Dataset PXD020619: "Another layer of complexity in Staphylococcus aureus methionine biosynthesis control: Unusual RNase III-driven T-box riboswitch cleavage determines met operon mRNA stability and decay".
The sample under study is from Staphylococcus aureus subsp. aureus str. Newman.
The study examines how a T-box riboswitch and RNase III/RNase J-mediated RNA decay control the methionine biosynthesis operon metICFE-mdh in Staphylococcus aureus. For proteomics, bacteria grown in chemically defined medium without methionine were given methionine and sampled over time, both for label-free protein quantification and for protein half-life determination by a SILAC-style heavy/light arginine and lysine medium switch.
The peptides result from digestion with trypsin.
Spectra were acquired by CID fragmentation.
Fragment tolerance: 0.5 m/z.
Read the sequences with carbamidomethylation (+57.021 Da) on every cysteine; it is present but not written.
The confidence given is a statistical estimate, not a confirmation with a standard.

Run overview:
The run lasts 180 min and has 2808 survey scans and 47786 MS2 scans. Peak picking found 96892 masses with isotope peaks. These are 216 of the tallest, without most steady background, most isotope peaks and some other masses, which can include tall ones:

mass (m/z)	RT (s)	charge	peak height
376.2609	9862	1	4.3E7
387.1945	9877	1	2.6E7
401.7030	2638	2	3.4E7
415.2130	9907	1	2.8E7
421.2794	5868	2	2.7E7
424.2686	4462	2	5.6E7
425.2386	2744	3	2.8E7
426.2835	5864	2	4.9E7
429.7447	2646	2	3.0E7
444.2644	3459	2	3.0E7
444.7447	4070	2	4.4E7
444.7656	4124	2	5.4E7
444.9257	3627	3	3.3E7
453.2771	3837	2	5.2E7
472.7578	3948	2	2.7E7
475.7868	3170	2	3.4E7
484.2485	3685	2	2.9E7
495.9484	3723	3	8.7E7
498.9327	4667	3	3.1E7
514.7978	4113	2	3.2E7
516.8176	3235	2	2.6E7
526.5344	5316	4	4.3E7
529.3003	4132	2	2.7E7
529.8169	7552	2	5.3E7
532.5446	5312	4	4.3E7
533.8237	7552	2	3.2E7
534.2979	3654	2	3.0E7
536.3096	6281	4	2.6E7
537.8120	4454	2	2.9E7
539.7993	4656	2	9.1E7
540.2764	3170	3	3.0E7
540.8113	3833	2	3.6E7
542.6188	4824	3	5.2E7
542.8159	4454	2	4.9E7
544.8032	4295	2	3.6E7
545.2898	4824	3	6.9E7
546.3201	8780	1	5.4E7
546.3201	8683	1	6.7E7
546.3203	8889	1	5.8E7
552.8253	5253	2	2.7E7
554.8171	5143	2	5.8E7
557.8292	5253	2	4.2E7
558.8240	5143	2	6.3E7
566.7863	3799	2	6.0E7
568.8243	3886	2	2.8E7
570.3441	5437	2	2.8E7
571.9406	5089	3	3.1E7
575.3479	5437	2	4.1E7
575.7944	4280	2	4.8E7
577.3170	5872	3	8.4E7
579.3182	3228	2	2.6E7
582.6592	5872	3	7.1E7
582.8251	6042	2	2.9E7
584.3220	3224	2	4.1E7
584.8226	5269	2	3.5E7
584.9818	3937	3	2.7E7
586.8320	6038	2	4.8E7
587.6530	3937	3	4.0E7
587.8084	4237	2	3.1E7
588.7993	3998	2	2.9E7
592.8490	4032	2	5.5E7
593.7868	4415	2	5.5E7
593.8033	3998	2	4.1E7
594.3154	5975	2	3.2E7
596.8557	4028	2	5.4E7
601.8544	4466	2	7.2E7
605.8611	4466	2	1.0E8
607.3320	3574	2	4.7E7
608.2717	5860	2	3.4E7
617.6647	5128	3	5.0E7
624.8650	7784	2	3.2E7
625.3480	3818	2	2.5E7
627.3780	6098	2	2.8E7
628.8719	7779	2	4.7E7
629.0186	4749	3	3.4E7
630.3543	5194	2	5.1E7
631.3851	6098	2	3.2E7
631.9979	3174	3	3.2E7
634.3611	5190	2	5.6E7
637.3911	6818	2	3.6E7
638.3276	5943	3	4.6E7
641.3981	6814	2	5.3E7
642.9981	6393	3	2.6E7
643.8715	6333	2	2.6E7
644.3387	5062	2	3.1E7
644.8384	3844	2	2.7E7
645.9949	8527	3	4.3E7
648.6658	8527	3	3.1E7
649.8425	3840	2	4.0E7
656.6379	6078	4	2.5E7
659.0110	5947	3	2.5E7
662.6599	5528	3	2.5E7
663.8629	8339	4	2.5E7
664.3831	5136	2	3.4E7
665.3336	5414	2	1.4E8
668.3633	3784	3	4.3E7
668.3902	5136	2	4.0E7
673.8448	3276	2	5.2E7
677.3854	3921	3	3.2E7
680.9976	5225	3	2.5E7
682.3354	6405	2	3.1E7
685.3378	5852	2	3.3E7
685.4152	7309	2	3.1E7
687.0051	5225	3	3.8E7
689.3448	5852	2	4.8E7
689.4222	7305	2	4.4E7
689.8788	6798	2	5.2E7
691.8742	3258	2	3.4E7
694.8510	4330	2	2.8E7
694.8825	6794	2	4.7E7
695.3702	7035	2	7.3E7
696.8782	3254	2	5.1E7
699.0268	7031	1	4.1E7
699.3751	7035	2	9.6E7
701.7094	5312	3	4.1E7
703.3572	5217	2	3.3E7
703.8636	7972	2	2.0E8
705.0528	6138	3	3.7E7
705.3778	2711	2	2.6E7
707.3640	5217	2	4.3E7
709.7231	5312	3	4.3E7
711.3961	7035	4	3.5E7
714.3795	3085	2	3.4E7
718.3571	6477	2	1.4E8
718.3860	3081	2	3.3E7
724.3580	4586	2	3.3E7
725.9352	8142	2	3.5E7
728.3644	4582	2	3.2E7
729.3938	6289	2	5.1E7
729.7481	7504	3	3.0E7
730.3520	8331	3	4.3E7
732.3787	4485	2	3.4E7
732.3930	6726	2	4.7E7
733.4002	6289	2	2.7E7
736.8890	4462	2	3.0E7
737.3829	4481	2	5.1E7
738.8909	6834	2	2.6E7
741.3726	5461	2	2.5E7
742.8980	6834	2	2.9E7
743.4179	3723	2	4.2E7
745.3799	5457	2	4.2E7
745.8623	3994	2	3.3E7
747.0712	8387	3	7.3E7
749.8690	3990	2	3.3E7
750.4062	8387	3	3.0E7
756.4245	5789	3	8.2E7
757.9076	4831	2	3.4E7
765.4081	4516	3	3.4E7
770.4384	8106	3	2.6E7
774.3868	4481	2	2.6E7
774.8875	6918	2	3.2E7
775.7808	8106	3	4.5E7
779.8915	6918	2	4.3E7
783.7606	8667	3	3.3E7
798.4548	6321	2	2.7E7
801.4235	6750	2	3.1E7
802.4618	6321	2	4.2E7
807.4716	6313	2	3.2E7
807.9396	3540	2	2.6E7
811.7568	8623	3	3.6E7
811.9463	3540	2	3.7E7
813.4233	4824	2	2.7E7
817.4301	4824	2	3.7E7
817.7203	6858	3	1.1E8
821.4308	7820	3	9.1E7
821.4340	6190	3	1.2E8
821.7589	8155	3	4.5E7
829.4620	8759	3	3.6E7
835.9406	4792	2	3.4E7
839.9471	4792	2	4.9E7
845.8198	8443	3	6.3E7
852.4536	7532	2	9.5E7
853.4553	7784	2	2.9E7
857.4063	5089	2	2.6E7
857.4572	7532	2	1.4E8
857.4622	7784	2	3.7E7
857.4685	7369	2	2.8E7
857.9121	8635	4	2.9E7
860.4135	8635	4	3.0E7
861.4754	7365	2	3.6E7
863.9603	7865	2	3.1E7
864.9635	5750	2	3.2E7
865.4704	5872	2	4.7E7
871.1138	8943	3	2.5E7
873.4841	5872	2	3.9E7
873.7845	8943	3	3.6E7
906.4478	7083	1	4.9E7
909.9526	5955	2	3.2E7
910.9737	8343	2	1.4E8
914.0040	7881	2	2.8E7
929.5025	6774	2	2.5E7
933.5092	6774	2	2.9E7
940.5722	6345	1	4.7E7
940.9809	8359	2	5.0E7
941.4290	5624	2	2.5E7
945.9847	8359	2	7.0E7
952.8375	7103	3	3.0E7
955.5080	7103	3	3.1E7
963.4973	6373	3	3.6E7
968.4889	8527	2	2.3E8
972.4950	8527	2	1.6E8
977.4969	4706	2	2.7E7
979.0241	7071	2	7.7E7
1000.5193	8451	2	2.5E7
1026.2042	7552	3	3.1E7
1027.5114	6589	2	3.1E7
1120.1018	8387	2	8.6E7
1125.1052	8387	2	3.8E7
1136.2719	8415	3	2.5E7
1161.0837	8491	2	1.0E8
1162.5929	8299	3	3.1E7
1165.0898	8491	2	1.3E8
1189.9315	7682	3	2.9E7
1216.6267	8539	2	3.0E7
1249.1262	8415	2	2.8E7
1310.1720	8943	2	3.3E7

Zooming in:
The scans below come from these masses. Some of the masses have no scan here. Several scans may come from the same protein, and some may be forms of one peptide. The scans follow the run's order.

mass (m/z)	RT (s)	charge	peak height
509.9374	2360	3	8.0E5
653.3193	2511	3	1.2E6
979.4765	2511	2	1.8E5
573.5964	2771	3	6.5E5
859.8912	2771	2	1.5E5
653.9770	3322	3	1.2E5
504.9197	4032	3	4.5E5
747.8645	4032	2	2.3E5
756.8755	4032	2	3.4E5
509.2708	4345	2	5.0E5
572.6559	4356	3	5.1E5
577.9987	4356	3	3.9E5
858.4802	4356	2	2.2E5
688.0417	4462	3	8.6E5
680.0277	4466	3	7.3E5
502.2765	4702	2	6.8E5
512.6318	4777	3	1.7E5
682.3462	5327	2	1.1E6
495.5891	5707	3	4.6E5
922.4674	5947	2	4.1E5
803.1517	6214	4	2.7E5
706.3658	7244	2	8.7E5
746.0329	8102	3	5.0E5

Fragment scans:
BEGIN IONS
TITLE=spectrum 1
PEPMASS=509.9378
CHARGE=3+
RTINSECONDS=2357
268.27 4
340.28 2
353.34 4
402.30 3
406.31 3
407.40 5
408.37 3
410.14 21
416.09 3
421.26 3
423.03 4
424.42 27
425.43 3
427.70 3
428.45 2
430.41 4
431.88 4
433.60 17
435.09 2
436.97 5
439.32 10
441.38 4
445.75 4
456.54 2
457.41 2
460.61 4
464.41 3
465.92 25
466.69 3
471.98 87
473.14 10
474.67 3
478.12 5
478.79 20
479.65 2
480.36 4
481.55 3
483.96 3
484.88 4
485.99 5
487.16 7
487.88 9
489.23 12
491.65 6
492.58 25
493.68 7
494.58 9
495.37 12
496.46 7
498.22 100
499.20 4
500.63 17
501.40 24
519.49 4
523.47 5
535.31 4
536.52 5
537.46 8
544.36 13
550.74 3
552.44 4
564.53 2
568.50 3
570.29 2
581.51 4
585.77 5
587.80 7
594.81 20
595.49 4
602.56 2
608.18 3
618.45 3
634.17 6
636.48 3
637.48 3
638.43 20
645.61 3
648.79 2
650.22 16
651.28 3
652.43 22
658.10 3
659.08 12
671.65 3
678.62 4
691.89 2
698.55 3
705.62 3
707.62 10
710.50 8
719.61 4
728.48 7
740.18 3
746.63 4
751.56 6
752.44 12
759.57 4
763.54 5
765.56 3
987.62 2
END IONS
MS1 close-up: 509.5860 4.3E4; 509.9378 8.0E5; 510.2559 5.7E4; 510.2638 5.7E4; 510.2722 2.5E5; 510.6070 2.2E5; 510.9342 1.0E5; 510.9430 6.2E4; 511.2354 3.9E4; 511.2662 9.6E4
Best match: unknown

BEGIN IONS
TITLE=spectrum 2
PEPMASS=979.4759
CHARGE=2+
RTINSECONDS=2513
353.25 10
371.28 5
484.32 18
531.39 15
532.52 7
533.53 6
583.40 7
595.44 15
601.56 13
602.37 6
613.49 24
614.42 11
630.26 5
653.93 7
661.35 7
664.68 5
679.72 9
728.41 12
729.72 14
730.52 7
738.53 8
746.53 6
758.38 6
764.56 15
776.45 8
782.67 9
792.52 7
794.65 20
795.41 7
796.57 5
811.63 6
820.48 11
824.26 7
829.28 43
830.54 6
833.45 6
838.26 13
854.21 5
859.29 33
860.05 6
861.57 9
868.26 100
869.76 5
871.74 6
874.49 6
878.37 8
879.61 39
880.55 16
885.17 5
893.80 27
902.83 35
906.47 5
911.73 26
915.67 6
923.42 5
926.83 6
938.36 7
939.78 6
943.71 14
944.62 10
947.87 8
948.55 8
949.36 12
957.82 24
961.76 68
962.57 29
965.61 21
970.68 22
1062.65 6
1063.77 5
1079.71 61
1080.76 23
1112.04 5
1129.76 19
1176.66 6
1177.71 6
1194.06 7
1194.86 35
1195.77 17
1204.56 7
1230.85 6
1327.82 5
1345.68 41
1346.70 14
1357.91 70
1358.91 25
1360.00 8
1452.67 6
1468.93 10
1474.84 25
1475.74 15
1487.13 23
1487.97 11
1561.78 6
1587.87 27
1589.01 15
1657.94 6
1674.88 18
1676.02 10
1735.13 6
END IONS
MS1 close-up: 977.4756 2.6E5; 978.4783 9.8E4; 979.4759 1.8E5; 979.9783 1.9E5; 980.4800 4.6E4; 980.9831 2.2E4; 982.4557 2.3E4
Best match: SK(+8)FTEYDNK(+8)TDESIEK(+8) [firm, 99%]
From: Uncharacterized protein (NWMN_1645, A0A0H3K8U0)
Fragment matches: 353.25 = b3-H2O+ | 371.28 = b3+ | 484.32 = y4+ | 583.40 = b5-H2O+ | 595.44 = y5-H2O+ | 601.56 = b5+ | 602.37 = b5+ isotope | 613.49 = y5+ | 614.42 = y5+ isotope | 679.72 = y11++ | 728.41 = y6+ | 746.53 = b6-H2O+ | 764.56 = b6+ | 794.65 = y13++ | 811.63 = y7-H2O+ | 829.28 = y7+ or b14-H2O++ | 838.26 = b14++ | 859.29 = y14-H2O++ | 861.57 = b7-H2O+ | 868.26 = y14++ | 879.61 = b7+ | 880.55 = b7+ isotope | 902.83 = b15++ | 948.55 = y8-NH3+ | 965.61 = y8+ | 970.68 = parent-H2O++ | 1062.65 = y9-NH3+ | 1079.71 = y9+ | 1080.76 = y9+ isotope | 1129.76 = b9+ | 1176.66 = y10-H2O+ | 1177.71 = y10-NH3+ | 1194.86 = y10+ | 1195.77 = y10+ isotope | 1230.85 = b10+ | 1327.82 = b11-H2O+ | 1345.68 = b11+ | 1346.70 = b11+ isotope | 1357.91 = y11+ | 1358.91 = y11+ isotope | 1474.84 = b12+ | 1475.74 = b12+ isotope | 1561.78 = b13+ | 1587.87 = y13+ | 1589.01 = y13+ isotope | 1657.94 = b14-NH3+ | 1674.88 = b14+ | 1676.02 = b14+ isotope | 1735.13 = y14+

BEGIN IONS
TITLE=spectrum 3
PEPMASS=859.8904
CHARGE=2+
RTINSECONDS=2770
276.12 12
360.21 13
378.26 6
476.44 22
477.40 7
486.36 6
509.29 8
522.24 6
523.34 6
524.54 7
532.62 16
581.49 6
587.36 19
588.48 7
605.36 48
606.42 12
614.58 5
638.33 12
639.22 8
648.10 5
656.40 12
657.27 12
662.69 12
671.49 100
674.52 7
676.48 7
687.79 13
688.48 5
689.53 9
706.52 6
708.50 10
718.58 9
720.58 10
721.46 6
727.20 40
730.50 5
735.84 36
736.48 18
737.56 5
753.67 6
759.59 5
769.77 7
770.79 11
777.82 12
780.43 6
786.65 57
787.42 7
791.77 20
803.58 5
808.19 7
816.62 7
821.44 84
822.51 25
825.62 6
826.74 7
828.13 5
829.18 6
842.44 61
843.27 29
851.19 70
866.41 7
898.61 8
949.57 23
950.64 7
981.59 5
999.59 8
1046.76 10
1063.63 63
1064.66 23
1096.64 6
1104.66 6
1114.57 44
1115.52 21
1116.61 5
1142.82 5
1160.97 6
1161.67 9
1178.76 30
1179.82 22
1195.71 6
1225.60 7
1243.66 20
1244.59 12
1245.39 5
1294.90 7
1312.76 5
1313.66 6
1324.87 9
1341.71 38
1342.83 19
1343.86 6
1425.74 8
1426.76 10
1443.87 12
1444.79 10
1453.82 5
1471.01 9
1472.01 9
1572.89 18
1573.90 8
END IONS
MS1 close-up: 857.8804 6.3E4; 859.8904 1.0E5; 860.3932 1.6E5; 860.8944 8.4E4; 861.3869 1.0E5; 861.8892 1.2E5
Best match: FTEYDNKTDESIEK [firm, 99%]
From: Uncharacterized protein (NWMN_1645, A0A0H3K8U0)
Fragment matches: 276.12 = y2+ | 360.21 = b3-H2O+ | 378.26 = b3+ | 476.44 = y4+ | 477.40 = y4+ isotope | 523.34 = b4-H2O+ | 532.62 = y9++ | 587.36 = y5-H2O+ | 605.36 = y5+ | 606.42 = y5+ isotope | 638.33 = b5-H2O+ | 656.40 = b5+ | 671.49 = y11++ | 720.58 = y6+ | 721.46 = y6+ isotope | 735.84 = y12++ | 786.65 = y13++ | 803.58 = y7-H2O+ | 821.44 = y7+ | 822.51 = y7+ isotope | 851.19 = parent-H2O++ | 898.61 = b7+ | 949.57 = y8+ | 950.64 = y8+ isotope | 981.59 = b8-H2O+ | 999.59 = b8+ | 1063.63 = y9+ | 1064.66 = y9+ isotope | 1096.64 = b9-H2O+ | 1114.57 = b9+ | 1115.52 = b9+ isotope | 1161.67 = y10-NH3+ | 1178.76 = y10+ | 1179.82 = y10+ isotope | 1225.60 = b10-H2O+ | 1243.66 = b10+ | 1244.59 = b10+ isotope | 1312.76 = b11-H2O+ | 1313.66 = b11-NH3+ | 1341.71 = y11+ | 1342.83 = y11+ isotope | 1425.74 = b12-H2O+ | 1426.76 = b12-NH3+ | 1453.82 = y12-NH3+ | 1572.89 = b13+ | 1573.90 = b13+ isotope

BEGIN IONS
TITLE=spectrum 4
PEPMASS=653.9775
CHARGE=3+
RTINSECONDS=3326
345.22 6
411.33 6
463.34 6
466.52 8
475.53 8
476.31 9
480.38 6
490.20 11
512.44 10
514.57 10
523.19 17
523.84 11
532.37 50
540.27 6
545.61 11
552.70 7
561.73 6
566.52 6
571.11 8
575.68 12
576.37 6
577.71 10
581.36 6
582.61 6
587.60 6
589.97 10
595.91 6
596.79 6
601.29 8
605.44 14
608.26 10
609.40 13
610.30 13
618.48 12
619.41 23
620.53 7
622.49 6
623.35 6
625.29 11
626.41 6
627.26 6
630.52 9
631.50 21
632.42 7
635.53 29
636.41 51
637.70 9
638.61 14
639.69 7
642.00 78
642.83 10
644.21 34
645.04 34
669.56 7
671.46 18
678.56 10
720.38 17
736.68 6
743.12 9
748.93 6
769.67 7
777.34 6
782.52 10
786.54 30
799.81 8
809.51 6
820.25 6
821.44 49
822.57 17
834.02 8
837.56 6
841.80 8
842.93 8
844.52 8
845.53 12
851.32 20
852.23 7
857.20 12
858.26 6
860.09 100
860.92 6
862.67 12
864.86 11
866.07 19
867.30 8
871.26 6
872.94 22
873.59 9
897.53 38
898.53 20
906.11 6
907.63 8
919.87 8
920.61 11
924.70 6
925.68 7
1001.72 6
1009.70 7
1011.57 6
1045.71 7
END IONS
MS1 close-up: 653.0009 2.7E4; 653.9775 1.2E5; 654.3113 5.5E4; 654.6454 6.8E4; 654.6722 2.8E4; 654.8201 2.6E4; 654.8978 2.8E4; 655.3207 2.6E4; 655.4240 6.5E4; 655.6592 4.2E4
Compared with scan 3, the neutral mass is about 241.14 Da heavier. Shared peaks include that scan's y4+, y5+, y6+, y7+, y9++ and y11++. Shifted by that mass: scan 3's b3+ to 619.41 (b5+ here), b5+ to 897.53 (b7+ here).
Best match: (+26)-SKFTEYDNKTDESIEK [fair, 70%]
From: Uncharacterized protein (NWMN_1645, A0A0H3K8U0), if the peptide is right
Fragment matches: 475.53 = y8++ | 476.31 = y4+ | 532.37 = y9++ | 589.97 = y10++ | 605.44 = y5+ | 619.41 = b5+ | 620.53 = b5+ isotope | 671.46 = y11++ | 678.56 = b11++ | 720.38 = y6+ | 743.12 = b12++ | 782.52 = b6+ | 786.54 = b13++ or y13++ | 821.44 = y7+ | 822.57 = y7+ isotope | 842.93 = b14++ | 860.09 = y14++ | 897.53 = b7+ | 898.53 = b7+ isotope | 907.63 = b15++ | 1011.57 = b8+

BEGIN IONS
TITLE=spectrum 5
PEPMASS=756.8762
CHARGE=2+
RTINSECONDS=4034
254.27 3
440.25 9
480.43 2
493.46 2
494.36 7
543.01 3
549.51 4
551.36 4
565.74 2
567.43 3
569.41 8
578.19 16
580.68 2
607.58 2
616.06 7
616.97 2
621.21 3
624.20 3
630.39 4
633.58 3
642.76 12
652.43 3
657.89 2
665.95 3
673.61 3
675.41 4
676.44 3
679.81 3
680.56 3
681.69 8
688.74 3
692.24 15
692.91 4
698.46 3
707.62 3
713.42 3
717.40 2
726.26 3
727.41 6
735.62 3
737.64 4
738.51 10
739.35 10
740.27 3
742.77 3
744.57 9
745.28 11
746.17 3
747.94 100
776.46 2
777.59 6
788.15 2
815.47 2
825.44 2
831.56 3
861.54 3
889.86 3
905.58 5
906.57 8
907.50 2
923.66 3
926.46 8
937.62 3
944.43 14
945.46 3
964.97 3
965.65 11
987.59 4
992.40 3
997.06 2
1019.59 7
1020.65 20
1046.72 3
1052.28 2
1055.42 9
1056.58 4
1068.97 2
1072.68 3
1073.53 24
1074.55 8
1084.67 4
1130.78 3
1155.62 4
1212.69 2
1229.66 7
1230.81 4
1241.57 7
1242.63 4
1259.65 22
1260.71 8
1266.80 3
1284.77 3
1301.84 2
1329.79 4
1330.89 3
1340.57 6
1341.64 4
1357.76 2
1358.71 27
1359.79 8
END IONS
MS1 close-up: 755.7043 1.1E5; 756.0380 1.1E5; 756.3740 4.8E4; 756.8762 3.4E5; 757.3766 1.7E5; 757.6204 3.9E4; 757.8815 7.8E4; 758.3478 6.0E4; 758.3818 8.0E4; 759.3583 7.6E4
Best match: EVEAGR(+10)YEEWVK(+8) [firm, 99%]
From: Valine--tRNA ligase (valS, A6QHJ8)
Fragment matches: 254.27 = y2+ | 440.25 = y3+ | 551.36 = y4-H2O+ | 569.41 = y4+ | 578.19 = y9++ | 642.76 = y10++ | 652.43 = b6+ | 692.24 = y11++ | 698.46 = y5+ | 747.94 = parent-H2O++ | 815.47 = b7+ | 861.54 = y6+ | 926.46 = b8-H2O+ | 944.43 = b8+ | 945.46 = b8+ isotope | 1055.42 = b9-H2O+ | 1073.53 = b9+ | 1074.55 = b9+ isotope | 1084.67 = y8+ | 1155.62 = y9+ | 1241.57 = b10-H2O+ | 1259.65 = b10+ | 1260.71 = b10+ isotope | 1284.77 = y10+ | 1358.71 = b11+ | 1359.79 = b11+ isotope

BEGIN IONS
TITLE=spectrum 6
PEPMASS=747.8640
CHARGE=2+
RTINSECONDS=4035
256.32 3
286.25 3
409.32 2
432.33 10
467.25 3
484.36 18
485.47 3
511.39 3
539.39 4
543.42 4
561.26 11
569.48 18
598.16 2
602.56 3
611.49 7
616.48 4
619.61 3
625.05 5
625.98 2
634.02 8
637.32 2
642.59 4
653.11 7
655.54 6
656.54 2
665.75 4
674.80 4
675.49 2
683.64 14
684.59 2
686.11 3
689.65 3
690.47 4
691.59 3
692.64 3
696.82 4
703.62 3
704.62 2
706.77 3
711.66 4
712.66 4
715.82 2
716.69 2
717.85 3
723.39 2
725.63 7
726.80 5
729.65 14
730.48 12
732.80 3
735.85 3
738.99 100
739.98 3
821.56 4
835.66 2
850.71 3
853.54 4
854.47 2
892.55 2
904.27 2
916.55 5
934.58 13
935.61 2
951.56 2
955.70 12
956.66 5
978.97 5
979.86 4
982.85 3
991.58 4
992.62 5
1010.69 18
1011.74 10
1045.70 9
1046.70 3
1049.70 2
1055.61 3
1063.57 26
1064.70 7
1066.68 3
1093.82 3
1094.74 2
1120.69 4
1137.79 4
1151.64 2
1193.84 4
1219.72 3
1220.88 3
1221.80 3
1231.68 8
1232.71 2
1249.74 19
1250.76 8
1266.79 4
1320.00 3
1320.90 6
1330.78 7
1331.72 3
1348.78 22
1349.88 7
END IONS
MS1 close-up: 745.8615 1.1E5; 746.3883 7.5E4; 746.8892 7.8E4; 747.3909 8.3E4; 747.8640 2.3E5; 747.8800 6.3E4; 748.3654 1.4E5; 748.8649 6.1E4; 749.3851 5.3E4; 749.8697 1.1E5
Compared with scan 5, this peptide measures about 18.02 Da lighter. Shifted by that mass, divided by the ion's charge: scan 5's y8+ to 1066.68, y9++ to 569.48, y10+ to 1266.79, y10++ to 634.02, y11++ to 683.64.
Best match: EVEAGRYEEWVK [firm, 99%]
From: Valine--tRNA ligase (valS, A6QHJ8)
Fragment matches: 432.33 = y3+ | 543.42 = y4-H2O+ | 569.48 = y9++ | 634.02 = y10++ | 683.64 = y11++ | 690.47 = y5+ | 738.99 = parent-H2O++ | 853.54 = y6+ | 854.47 = y6+ isotope | 916.55 = b8-H2O+ | 934.58 = b8+ | 935.61 = b8+ isotope | 991.58 = y7-H2O+ | 992.62 = y7-NH3+ | 1045.70 = b9-H2O+ | 1046.70 = b9-H2O+ isotope | 1063.57 = b9+ | 1064.70 = b9+ isotope | 1066.68 = y8+ | 1120.69 = y9-NH3+ | 1231.68 = b10-H2O+ | 1249.74 = b10+ or y10-NH3+ | 1266.79 = y10+ | 1330.78 = b11-H2O+ | 1348.78 = b11+ | 1349.88 = b11+ isotope

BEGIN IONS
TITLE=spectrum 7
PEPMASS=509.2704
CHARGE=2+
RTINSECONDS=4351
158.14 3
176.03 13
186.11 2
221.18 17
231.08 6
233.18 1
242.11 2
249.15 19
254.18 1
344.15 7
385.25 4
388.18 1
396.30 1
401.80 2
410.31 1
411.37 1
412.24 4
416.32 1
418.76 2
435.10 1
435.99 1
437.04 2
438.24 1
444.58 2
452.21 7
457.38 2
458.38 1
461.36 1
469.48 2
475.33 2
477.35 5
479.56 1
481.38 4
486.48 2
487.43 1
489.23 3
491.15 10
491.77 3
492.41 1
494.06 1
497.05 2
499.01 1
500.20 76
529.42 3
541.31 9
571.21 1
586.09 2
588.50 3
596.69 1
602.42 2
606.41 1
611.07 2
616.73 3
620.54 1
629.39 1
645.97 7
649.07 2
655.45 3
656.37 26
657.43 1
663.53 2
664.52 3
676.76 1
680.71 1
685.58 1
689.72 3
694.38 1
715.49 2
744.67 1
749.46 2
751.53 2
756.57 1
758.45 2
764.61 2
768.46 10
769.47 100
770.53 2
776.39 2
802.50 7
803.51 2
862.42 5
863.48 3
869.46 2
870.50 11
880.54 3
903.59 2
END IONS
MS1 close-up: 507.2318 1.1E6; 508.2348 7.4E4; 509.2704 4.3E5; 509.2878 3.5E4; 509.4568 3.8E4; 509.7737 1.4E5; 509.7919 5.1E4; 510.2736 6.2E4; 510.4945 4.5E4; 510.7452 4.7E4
Best match: FTLDEGLSK(+8) [firm, 99%]
From: Valine--tRNA ligase (valS, A6QHJ8)
Fragment matches: 221.18 = a2+ | 231.08 = b2-H2O+ | 242.11 = y2+ | 249.15 = b2+ | 344.15 = b3-H2O+ | 385.25 = y7++ | 412.24 = y4+ | 477.35 = b4+ | 500.20 = parent-H2O++ | 541.31 = y5+ | 656.37 = y6+ | 657.43 = y6+ isotope | 758.45 = b7-H2O+ | 769.47 = y7+ | 770.53 = y7+ isotope | 776.39 = b7+ | 863.48 = b8+ | 870.50 = y8+

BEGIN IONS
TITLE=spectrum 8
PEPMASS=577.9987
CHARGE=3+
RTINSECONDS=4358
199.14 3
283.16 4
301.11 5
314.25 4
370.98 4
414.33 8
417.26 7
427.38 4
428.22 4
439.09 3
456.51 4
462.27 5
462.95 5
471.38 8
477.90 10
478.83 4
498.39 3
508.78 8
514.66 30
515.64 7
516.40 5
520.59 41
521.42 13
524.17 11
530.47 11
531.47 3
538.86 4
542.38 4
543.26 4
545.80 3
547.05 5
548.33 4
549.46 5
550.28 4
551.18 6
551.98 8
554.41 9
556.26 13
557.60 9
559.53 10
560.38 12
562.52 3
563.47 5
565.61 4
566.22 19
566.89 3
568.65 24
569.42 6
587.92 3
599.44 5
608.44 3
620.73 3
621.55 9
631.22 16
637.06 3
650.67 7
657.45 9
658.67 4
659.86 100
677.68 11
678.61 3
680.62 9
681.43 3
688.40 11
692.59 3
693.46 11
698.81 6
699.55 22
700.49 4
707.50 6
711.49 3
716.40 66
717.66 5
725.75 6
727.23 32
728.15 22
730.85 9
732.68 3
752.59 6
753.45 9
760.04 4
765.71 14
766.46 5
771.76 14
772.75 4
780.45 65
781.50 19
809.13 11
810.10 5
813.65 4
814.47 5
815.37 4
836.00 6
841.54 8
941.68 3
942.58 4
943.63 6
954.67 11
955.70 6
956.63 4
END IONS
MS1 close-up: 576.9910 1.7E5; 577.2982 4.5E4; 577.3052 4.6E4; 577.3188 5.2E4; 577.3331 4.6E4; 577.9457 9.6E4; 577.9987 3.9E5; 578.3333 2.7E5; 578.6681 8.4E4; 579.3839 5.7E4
Best match: ATQLGTIANETIK(+8)EVK(+8) [speculative, 35%]
From: Uncharacterized protein (NWMN_1645, A0A0H3K8U0), if the peptide is right
Fragment matches: 301.11 = b3+ | 414.33 = b4+ | 471.38 = b5+ | 520.59 = y14+++ | 524.17 = y9++ | 554.41 = y15+++ or b6-H2O+ | 631.22 = y11++ | 657.45 = a7+ | 659.86 = y12++ | 716.40 = y13++ | 730.85 = b14-H2O++ | 780.45 = y14++

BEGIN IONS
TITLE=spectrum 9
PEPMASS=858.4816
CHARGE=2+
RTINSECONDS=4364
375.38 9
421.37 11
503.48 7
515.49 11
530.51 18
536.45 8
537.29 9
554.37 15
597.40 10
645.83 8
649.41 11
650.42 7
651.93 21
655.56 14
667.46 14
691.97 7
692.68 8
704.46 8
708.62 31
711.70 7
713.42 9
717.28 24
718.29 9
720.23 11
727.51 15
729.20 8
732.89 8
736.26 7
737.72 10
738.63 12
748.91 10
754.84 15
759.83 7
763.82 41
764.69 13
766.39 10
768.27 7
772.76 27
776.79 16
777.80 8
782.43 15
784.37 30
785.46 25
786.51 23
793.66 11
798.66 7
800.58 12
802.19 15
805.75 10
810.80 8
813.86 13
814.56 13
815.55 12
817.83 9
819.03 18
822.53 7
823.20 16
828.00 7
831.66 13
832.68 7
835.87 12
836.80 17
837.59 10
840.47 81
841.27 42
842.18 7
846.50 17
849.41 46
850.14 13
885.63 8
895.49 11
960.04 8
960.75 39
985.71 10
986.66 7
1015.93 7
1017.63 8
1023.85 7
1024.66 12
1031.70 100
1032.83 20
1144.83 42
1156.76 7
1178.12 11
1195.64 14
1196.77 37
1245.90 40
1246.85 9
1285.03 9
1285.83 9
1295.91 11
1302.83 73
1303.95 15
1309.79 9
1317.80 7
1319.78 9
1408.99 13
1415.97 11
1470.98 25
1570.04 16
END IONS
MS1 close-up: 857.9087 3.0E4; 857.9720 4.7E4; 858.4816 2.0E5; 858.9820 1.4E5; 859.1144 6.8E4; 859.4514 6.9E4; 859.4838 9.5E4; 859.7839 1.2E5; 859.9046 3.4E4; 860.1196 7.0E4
Best match: ATQLGTIANETIKEVK [firm, 99%]
From: Uncharacterized protein (NWMN_1645, A0A0H3K8U0)
Fragment matches: 375.38 = y3+ | 503.48 = y4+ | 554.37 = b6-H2O+ | 667.46 = b7-H2O+ | 708.62 = y13++ | 736.26 = b14++ | 738.63 = b8-H2O+ | 772.76 = y14++ | 823.20 = y15++ | 846.50 = y7+ | 849.41 = parent-H2O++ | 960.75 = y8+ | 1031.70 = y9+ | 1032.83 = y9+ isotope | 1144.83 = y10+ | 1196.77 = b12-NH3+ | 1245.90 = y11+ | 1246.85 = y11+ isotope | 1285.83 = y12-NH3+ | 1302.83 = y12+ | 1303.95 = y12+ isotope | 1415.97 = y13+ | 1470.98 = b14+ | 1570.04 = b15+

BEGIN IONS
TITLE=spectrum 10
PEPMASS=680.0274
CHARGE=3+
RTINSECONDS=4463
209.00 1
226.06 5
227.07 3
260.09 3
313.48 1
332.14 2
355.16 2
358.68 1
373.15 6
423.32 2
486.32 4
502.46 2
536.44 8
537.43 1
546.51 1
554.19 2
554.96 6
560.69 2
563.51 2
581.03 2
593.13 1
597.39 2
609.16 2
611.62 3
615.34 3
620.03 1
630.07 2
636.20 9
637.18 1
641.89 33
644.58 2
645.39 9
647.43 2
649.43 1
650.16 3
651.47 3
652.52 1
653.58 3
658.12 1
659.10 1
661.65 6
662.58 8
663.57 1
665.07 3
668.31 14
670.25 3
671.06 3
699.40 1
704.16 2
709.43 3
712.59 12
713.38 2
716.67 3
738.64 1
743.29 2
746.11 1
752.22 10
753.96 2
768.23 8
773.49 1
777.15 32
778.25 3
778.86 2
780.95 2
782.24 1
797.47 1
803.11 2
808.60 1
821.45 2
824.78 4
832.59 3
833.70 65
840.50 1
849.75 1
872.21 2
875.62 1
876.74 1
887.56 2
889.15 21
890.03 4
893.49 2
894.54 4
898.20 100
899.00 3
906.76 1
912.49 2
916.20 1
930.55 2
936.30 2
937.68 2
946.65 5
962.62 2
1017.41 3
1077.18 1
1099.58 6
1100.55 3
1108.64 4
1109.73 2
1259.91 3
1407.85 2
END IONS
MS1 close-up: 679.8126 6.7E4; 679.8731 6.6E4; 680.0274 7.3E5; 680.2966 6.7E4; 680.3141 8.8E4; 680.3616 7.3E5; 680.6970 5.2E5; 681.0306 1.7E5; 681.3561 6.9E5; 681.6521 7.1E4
Best match: DKEIETTLSQNKDYLIK [firm, 99%]
From: Valine--tRNA ligase (valS, A6QHJ8)
Fragment matches: 226.06 = b2-H2O+ | 260.09 = y2+ | 486.32 = b4+ | 536.44 = y4+ | 537.43 = y4+ isotope | 554.96 = y9++ | 611.62 = y10++ | 615.34 = b5+ | 641.89 = y16+++ | 651.47 = y5+ | 652.52 = y5+ isotope | 712.59 = y12++ | 752.22 = b13++ | 768.23 = y13-H2O++ | 777.15 = y13++ | 833.70 = y14++ or b14++ | 889.15 = y15-H2O++ | 898.20 = y15++ | 930.55 = b8+ | 946.65 = b16++ | 1017.41 = b9+ | 1108.64 = y9+ | 1109.73 = y9+ isotope

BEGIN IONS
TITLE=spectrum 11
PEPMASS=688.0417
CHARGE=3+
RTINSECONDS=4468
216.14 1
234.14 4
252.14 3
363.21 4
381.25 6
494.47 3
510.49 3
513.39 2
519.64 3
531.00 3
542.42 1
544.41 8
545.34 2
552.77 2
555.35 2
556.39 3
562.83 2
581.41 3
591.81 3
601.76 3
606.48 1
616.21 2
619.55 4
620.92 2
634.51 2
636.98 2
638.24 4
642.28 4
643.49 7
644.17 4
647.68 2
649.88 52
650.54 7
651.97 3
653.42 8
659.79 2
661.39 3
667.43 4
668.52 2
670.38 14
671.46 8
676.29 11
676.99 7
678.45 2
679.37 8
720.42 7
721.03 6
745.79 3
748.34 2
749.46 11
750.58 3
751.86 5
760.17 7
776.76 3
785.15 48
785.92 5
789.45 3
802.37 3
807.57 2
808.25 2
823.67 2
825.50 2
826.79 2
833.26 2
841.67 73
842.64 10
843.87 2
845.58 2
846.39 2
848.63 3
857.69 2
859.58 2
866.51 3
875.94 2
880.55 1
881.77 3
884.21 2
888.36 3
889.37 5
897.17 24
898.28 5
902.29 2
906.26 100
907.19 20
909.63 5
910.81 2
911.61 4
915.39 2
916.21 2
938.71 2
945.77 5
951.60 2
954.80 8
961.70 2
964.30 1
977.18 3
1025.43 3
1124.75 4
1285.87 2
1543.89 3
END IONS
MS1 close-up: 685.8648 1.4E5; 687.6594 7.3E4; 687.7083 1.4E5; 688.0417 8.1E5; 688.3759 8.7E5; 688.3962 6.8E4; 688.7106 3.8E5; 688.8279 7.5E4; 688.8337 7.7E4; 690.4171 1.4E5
Best match: DK(+8)EIETTLSQNK(+8)DYLIK(+8) [firm, 99%]
From: Valine--tRNA ligase (valS, A6QHJ8)
Fragment matches: 234.14 = b2-H2O+ | 252.14 = b2+ | 494.47 = b4+ | 519.64 = y8++ | 544.41 = y4+ | 545.34 = y4+ isotope | 562.83 = y9++ | 619.55 = y10++ | 649.88 = y16+++ | 670.38 = y11++ | 720.42 = y12++ | 760.17 = b13++ | 785.15 = y13++ | 841.67 = y14++ or b14++ | 897.17 = y15-H2O++ | 906.26 = y15++ | 909.63 = y7+ | 910.81 = y7+ isotope | 938.71 = b8+ | 954.80 = b16++ | 1025.43 = b9+ | 1124.75 = y9+

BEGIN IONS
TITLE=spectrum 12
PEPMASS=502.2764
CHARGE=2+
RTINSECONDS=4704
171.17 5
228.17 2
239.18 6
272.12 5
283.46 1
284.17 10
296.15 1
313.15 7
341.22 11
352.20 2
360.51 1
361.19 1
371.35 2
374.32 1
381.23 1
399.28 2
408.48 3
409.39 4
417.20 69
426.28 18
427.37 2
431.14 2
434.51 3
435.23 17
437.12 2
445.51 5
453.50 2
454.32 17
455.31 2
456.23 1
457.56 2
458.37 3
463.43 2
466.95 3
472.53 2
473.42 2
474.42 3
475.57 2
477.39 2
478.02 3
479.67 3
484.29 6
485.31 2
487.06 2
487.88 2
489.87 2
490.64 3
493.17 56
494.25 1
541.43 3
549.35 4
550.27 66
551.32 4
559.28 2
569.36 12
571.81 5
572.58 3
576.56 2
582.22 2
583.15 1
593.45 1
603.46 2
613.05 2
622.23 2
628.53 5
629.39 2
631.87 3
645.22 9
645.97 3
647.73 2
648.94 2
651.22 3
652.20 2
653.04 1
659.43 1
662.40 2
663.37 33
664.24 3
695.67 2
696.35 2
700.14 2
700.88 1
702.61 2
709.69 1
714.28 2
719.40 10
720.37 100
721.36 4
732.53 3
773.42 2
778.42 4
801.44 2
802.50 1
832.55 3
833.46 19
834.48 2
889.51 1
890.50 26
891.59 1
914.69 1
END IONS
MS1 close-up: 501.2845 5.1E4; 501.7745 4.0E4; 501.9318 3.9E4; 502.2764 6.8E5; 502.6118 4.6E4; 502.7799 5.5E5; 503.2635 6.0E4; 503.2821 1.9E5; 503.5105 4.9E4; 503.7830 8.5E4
Best match: LGLGLDYSR(+10) [firm, 99%]
From: Valine--tRNA ligase (valS, A6QHJ8)
Fragment matches: 171.17 = b2+ | 272.12 = y2+ | 284.17 = b3+ | 341.22 = b4+ | 417.20 = y7++ or y3-H2O+ | 426.28 = a5+ | 435.23 = y3+ | 454.32 = b5+ | 455.31 = b5+ isotope | 493.17 = parent-H2O++ | 550.27 = y4+ | 569.36 = b6+ | 663.37 = y5+ | 664.24 = y5+ isotope | 720.37 = y6+ | 721.36 = y6+ isotope | 732.53 = b7+ | 801.44 = b8-H2O+ | 802.50 = b8-H2O+ isotope | 833.46 = y7+ | 834.48 = y7+ isotope | 890.50 = y8+ | 891.59 = y8+ isotope

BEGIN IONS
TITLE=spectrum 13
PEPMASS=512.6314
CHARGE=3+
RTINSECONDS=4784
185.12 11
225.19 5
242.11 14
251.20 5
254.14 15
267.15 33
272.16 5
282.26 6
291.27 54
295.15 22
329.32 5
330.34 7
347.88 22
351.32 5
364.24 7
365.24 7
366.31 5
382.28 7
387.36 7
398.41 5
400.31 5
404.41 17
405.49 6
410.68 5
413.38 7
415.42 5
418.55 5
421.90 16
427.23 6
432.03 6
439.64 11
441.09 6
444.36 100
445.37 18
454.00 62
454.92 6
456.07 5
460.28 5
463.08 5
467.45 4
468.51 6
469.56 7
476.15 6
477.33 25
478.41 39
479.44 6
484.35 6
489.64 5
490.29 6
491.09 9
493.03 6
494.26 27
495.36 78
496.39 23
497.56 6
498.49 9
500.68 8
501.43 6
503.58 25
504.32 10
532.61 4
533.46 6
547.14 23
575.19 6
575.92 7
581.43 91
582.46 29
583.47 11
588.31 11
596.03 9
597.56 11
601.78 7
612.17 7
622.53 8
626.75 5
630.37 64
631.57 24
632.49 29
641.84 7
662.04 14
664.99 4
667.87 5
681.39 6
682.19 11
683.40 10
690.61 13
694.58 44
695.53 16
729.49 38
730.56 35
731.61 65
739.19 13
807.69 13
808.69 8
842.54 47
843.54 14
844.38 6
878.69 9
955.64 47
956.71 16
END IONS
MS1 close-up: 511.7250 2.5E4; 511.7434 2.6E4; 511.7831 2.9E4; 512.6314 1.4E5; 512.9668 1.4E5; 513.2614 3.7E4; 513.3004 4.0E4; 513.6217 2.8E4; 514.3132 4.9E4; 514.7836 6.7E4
Best match: RPFNDVLLHGLVR [firm, 99%]
From: Valine--tRNA ligase (valS, A6QHJ8)
Fragment matches: 254.14 = b2+ | 291.27 = y5++ | 347.88 = y6++ | 387.36 = y3+ | 404.41 = y7++ | 421.90 = b7++ or b11+++ | 444.36 = y4+ | 445.37 = y4+ isotope | 454.00 = y8++ | 478.41 = b8++ | 547.14 = b9++ | 581.43 = y5+ | 582.46 = y5+ isotope | 630.37 = b5+ | 631.57 = b5+ isotope | 690.61 = y12++ | 694.58 = y6+ | 695.53 = y6+ isotope | 729.49 = b6+ | 807.69 = y7+ | 808.69 = y7+ isotope | 842.54 = b7+ | 843.54 = b7+ isotope | 955.64 = b8+ | 956.71 = b8+ isotope

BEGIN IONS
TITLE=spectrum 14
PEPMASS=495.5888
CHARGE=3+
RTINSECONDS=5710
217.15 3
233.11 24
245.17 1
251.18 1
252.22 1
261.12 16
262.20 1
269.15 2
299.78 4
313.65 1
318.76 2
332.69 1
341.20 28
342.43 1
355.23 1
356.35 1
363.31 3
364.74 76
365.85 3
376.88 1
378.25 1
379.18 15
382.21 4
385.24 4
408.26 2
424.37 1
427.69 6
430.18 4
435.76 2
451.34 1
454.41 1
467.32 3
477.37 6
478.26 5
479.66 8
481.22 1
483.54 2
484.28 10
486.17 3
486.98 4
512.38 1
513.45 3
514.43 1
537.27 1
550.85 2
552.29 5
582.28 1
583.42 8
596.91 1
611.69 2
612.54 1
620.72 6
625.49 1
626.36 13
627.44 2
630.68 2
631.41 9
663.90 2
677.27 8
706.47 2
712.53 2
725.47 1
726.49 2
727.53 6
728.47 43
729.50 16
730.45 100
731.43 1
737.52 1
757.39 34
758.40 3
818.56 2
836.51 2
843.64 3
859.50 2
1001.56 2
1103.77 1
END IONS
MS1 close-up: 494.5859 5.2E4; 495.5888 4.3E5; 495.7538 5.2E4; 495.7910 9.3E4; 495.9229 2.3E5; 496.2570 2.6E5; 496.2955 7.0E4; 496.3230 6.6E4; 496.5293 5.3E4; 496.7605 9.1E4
Best match: MLHPFMPFVTEK(+8) [firm, 99%]
From: Valine--tRNA ligase (valS, A6QHJ8)
Fragment matches: 217.15 = a2+ | 364.74 = y6++ | 379.18 = b6++ | 382.21 = b3+ | 385.24 = y3+ | 427.69 = b7++ | 430.18 = y7++ | 467.32 = y4-NH3+ | 484.28 = y4+ | 552.29 = y9++ | 626.36 = b5+ | 627.44 = b5+ isotope | 631.41 = y5+ | 677.27 = y11++ | 728.47 = y6+ | 729.50 = y6+ isotope | 757.39 = b6+ | 758.40 = b6+ isotope | 859.50 = y7+

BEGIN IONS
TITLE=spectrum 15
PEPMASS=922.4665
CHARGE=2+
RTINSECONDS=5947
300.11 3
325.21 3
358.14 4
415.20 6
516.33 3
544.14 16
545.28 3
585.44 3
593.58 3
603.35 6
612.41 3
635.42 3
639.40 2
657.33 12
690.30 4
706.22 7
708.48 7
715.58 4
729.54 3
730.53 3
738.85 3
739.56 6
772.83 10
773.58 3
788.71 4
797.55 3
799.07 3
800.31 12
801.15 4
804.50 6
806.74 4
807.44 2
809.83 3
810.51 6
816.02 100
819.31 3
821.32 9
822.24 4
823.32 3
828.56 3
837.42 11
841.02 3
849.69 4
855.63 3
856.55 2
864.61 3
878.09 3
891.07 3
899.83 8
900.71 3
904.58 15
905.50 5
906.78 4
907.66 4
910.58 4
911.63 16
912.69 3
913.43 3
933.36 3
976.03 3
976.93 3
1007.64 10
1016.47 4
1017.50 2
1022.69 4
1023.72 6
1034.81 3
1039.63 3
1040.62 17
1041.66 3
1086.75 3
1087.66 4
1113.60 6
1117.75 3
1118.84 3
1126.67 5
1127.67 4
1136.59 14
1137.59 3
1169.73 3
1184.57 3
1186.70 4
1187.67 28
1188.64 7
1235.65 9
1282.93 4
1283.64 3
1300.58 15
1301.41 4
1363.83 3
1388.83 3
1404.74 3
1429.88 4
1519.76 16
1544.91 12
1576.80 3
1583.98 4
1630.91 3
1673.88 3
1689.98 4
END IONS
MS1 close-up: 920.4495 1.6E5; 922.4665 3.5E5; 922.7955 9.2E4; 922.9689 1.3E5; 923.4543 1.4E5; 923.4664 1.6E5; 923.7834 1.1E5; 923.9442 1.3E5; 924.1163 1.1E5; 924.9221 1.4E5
Best match: YSTEKVESVWNFINK [good, 90%]
From: Valine--tRNA ligase (valS, A6QHJ8)
Fragment matches: 635.42 = y5+ | 690.30 = b6-H2O+ | 708.48 = b6+ | 804.50 = y6-NH3+ | 819.31 = b7-H2O+ | 821.32 = y6+ | 822.24 = y6+ isotope | 837.42 = b7+ | 1007.64 = y8+ | 1136.59 = y9+ | 1137.59 = y9+ isotope | 1235.65 = y10+ | 1363.83 = y11+ | 1576.80 = y13-NH3+ | 1583.98 = b13+

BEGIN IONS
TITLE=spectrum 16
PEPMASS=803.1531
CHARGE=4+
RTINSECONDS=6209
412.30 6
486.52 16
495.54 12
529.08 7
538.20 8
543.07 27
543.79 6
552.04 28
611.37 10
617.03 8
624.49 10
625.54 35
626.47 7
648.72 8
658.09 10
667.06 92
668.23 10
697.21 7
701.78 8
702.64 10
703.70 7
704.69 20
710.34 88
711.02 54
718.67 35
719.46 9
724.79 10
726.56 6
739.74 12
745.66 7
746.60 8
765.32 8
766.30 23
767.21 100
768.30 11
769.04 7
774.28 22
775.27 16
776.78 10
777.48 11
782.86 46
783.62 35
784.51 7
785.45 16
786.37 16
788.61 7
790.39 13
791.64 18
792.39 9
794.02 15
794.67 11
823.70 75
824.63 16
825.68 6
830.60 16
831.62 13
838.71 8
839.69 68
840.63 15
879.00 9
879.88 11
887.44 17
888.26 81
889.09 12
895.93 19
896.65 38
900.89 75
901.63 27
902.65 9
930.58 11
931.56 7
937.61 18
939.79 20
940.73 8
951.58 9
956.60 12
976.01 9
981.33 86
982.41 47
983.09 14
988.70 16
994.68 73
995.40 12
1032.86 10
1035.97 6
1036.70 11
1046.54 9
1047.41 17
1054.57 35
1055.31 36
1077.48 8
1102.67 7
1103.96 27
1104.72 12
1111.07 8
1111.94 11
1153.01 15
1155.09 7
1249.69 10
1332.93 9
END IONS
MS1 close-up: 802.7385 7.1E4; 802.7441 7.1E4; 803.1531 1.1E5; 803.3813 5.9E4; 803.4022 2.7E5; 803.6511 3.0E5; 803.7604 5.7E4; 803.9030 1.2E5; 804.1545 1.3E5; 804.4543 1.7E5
Best match: unknown

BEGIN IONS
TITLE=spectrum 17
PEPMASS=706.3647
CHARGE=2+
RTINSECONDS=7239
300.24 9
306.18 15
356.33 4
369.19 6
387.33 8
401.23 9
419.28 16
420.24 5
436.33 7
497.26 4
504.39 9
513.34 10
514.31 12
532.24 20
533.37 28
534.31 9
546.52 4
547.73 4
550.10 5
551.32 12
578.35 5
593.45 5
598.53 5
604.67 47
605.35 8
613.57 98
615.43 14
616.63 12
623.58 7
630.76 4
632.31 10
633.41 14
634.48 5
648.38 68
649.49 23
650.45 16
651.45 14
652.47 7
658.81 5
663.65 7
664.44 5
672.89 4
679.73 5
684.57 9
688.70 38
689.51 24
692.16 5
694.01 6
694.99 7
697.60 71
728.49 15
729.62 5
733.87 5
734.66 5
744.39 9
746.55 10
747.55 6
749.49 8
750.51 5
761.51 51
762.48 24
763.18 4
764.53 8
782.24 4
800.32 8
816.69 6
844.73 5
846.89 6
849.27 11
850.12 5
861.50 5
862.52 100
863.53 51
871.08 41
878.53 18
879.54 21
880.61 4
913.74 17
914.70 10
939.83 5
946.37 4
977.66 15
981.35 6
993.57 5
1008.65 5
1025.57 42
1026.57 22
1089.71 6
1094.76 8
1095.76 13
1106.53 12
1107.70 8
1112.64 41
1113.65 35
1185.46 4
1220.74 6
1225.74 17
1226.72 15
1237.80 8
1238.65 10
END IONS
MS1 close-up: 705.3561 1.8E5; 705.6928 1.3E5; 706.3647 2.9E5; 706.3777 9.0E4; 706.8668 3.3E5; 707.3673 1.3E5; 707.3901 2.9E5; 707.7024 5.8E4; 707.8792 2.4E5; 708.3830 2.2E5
Best match: SVLSYTLDNIMR [firm, 99%]
From: Valine--tRNA ligase (valS, A6QHJ8)
Fragment matches: 300.24 = b3+ | 306.18 = y2+ | 387.33 = b4+ | 401.23 = y3-H2O+ | 419.28 = y3+ | 420.24 = y3+ isotope | 513.34 = y8++ | 533.37 = y4+ | 534.31 = y4+ isotope | 613.57 = y10++ | 633.41 = b6-H2O+ | 634.48 = b6-H2O+ isotope | 648.38 = y5+ | 649.49 = y5+ isotope | 697.60 = parent-H2O++ | 746.55 = b7-H2O+ | 747.55 = b7-H2O+ isotope | 761.51 = y6+ | 762.48 = y6+ isotope | 764.53 = b7+ | 861.50 = b8-H2O+ | 862.52 = y7+ | 863.53 = y7+ isotope | 879.54 = b8+ | 880.61 = b8+ isotope | 993.57 = b9+ | 1008.65 = y8-NH3+ | 1025.57 = y8+ | 1026.57 = y8+ isotope | 1089.71 = b10-NH3+ | 1106.53 = b10+ | 1107.70 = b10+ isotope | 1112.64 = y9+ | 1113.65 = y9+ isotope | 1220.74 = b11-NH3+ | 1225.74 = y10+ | 1226.72 = y10+ isotope | 1237.80 = b11+

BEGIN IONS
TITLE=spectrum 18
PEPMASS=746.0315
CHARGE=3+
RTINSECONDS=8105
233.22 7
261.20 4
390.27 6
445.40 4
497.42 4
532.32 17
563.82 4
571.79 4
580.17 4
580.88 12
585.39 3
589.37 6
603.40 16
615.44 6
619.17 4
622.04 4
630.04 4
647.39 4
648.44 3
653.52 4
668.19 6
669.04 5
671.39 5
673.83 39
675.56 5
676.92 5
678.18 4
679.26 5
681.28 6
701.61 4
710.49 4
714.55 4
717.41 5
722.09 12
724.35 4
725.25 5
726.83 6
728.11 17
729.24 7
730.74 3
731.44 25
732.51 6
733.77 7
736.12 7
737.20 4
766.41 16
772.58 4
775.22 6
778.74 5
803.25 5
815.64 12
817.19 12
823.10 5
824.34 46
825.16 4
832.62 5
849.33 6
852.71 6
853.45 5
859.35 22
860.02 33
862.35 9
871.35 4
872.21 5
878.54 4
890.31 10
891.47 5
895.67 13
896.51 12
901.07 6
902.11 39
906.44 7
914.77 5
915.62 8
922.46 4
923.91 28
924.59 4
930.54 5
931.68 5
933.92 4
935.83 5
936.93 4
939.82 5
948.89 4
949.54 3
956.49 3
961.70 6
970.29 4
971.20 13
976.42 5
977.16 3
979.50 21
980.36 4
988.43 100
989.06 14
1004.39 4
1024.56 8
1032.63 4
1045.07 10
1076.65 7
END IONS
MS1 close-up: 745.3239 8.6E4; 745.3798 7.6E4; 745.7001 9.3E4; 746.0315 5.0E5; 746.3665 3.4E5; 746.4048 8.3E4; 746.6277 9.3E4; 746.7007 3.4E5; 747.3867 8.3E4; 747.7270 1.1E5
Best match: FLEQAWDWK(+8)EEYASFIR(+10) [firm, 99%]
From: Valine--tRNA ligase (valS, A6QHJ8)
Fragment matches: 233.22 = a2+ | 261.20 = b2+ | 390.27 = b3+ | 445.40 = y3+ | 532.32 = y4+ | 580.88 = y9++ | 585.39 = y5-H2O+ | 589.37 = b5+ | 603.40 = y5+ | 673.83 = y10++ | 731.44 = y11++ | 766.41 = y6+ | 815.64 = y12-H2O++ | 824.34 = y12++ | 860.02 = y13++ | 862.35 = a7+ | 890.31 = b7+ | 891.47 = b7+ isotope | 923.91 = y14++ | 979.50 = y15-H2O++ | 988.43 = y15++ | 1024.56 = y8+ | 1045.07 = y16++

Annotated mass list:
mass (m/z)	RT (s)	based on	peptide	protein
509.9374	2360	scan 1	unknown	-
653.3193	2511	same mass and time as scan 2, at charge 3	SK(+8)FTEYDNK(+8)TDESIEK(+8)	Uncharacterized protein (A0A0H3K8U0)
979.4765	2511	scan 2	SK(+8)FTEYDNK(+8)TDESIEK(+8)	Uncharacterized protein (A0A0H3K8U0)
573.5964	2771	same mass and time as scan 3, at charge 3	FTEYDNKTDESIEK	Uncharacterized protein (A0A0H3K8U0)
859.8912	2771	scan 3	FTEYDNKTDESIEK	Uncharacterized protein (A0A0H3K8U0)
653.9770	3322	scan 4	(+26)-SKFTEYDNKTDESIEK (uncertain)	Uncharacterized protein (A0A0H3K8U0), if the peptide is right
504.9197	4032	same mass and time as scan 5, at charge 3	EVEAGR(+10)YEEWVK(+8)	valS
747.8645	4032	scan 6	EVEAGRYEEWVK	valS
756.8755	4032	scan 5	EVEAGR(+10)YEEWVK(+8)	valS
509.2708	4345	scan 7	FTLDEGLSK(+8)	valS
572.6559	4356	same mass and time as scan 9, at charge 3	ATQLGTIANETIKEVK	Uncharacterized protein (A0A0H3K8U0)
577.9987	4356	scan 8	ATQLGTIANETIK(+8)EVK(+8) (only a guess)	Uncharacterized protein (A0A0H3K8U0), if the peptide is right
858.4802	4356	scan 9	ATQLGTIANETIKEVK	Uncharacterized protein (A0A0H3K8U0)
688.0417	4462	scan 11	DK(+8)EIETTLSQNK(+8)DYLIK(+8)	valS
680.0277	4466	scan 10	DKEIETTLSQNKDYLIK	valS
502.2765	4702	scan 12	LGLGLDYSR(+10)	valS
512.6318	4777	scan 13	RPFNDVLLHGLVR	valS
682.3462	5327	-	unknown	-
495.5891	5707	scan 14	MLHPFMPFVTEK(+8)	valS
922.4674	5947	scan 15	YSTEKVESVWNFINK	valS
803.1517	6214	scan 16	unknown	-
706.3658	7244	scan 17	SVLSYTLDNIMR	valS
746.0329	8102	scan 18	FLEQAWDWK(+8)EEYASFIR(+10)	valS

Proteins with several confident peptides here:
- Scans 2, 3 and 9: 3 peptides of Uncharacterized protein (NWMN_1645, A0A0H3K8U0). These scans cover residues 53-68 and 91-106 of its 140 residues. Scans 4 and 8 may belong here too.
- Scans 5, 6, 7, 10, 11, 12, 13, 14, 15, 17 and 18: 9 peptides of Valine--tRNA ligase (valS, A6QHJ8). These scans cover residues 11-22, 111-127, 133-141, 144-152, 502-514, 559-573, 667-690 and 756-772 of its 876 residues.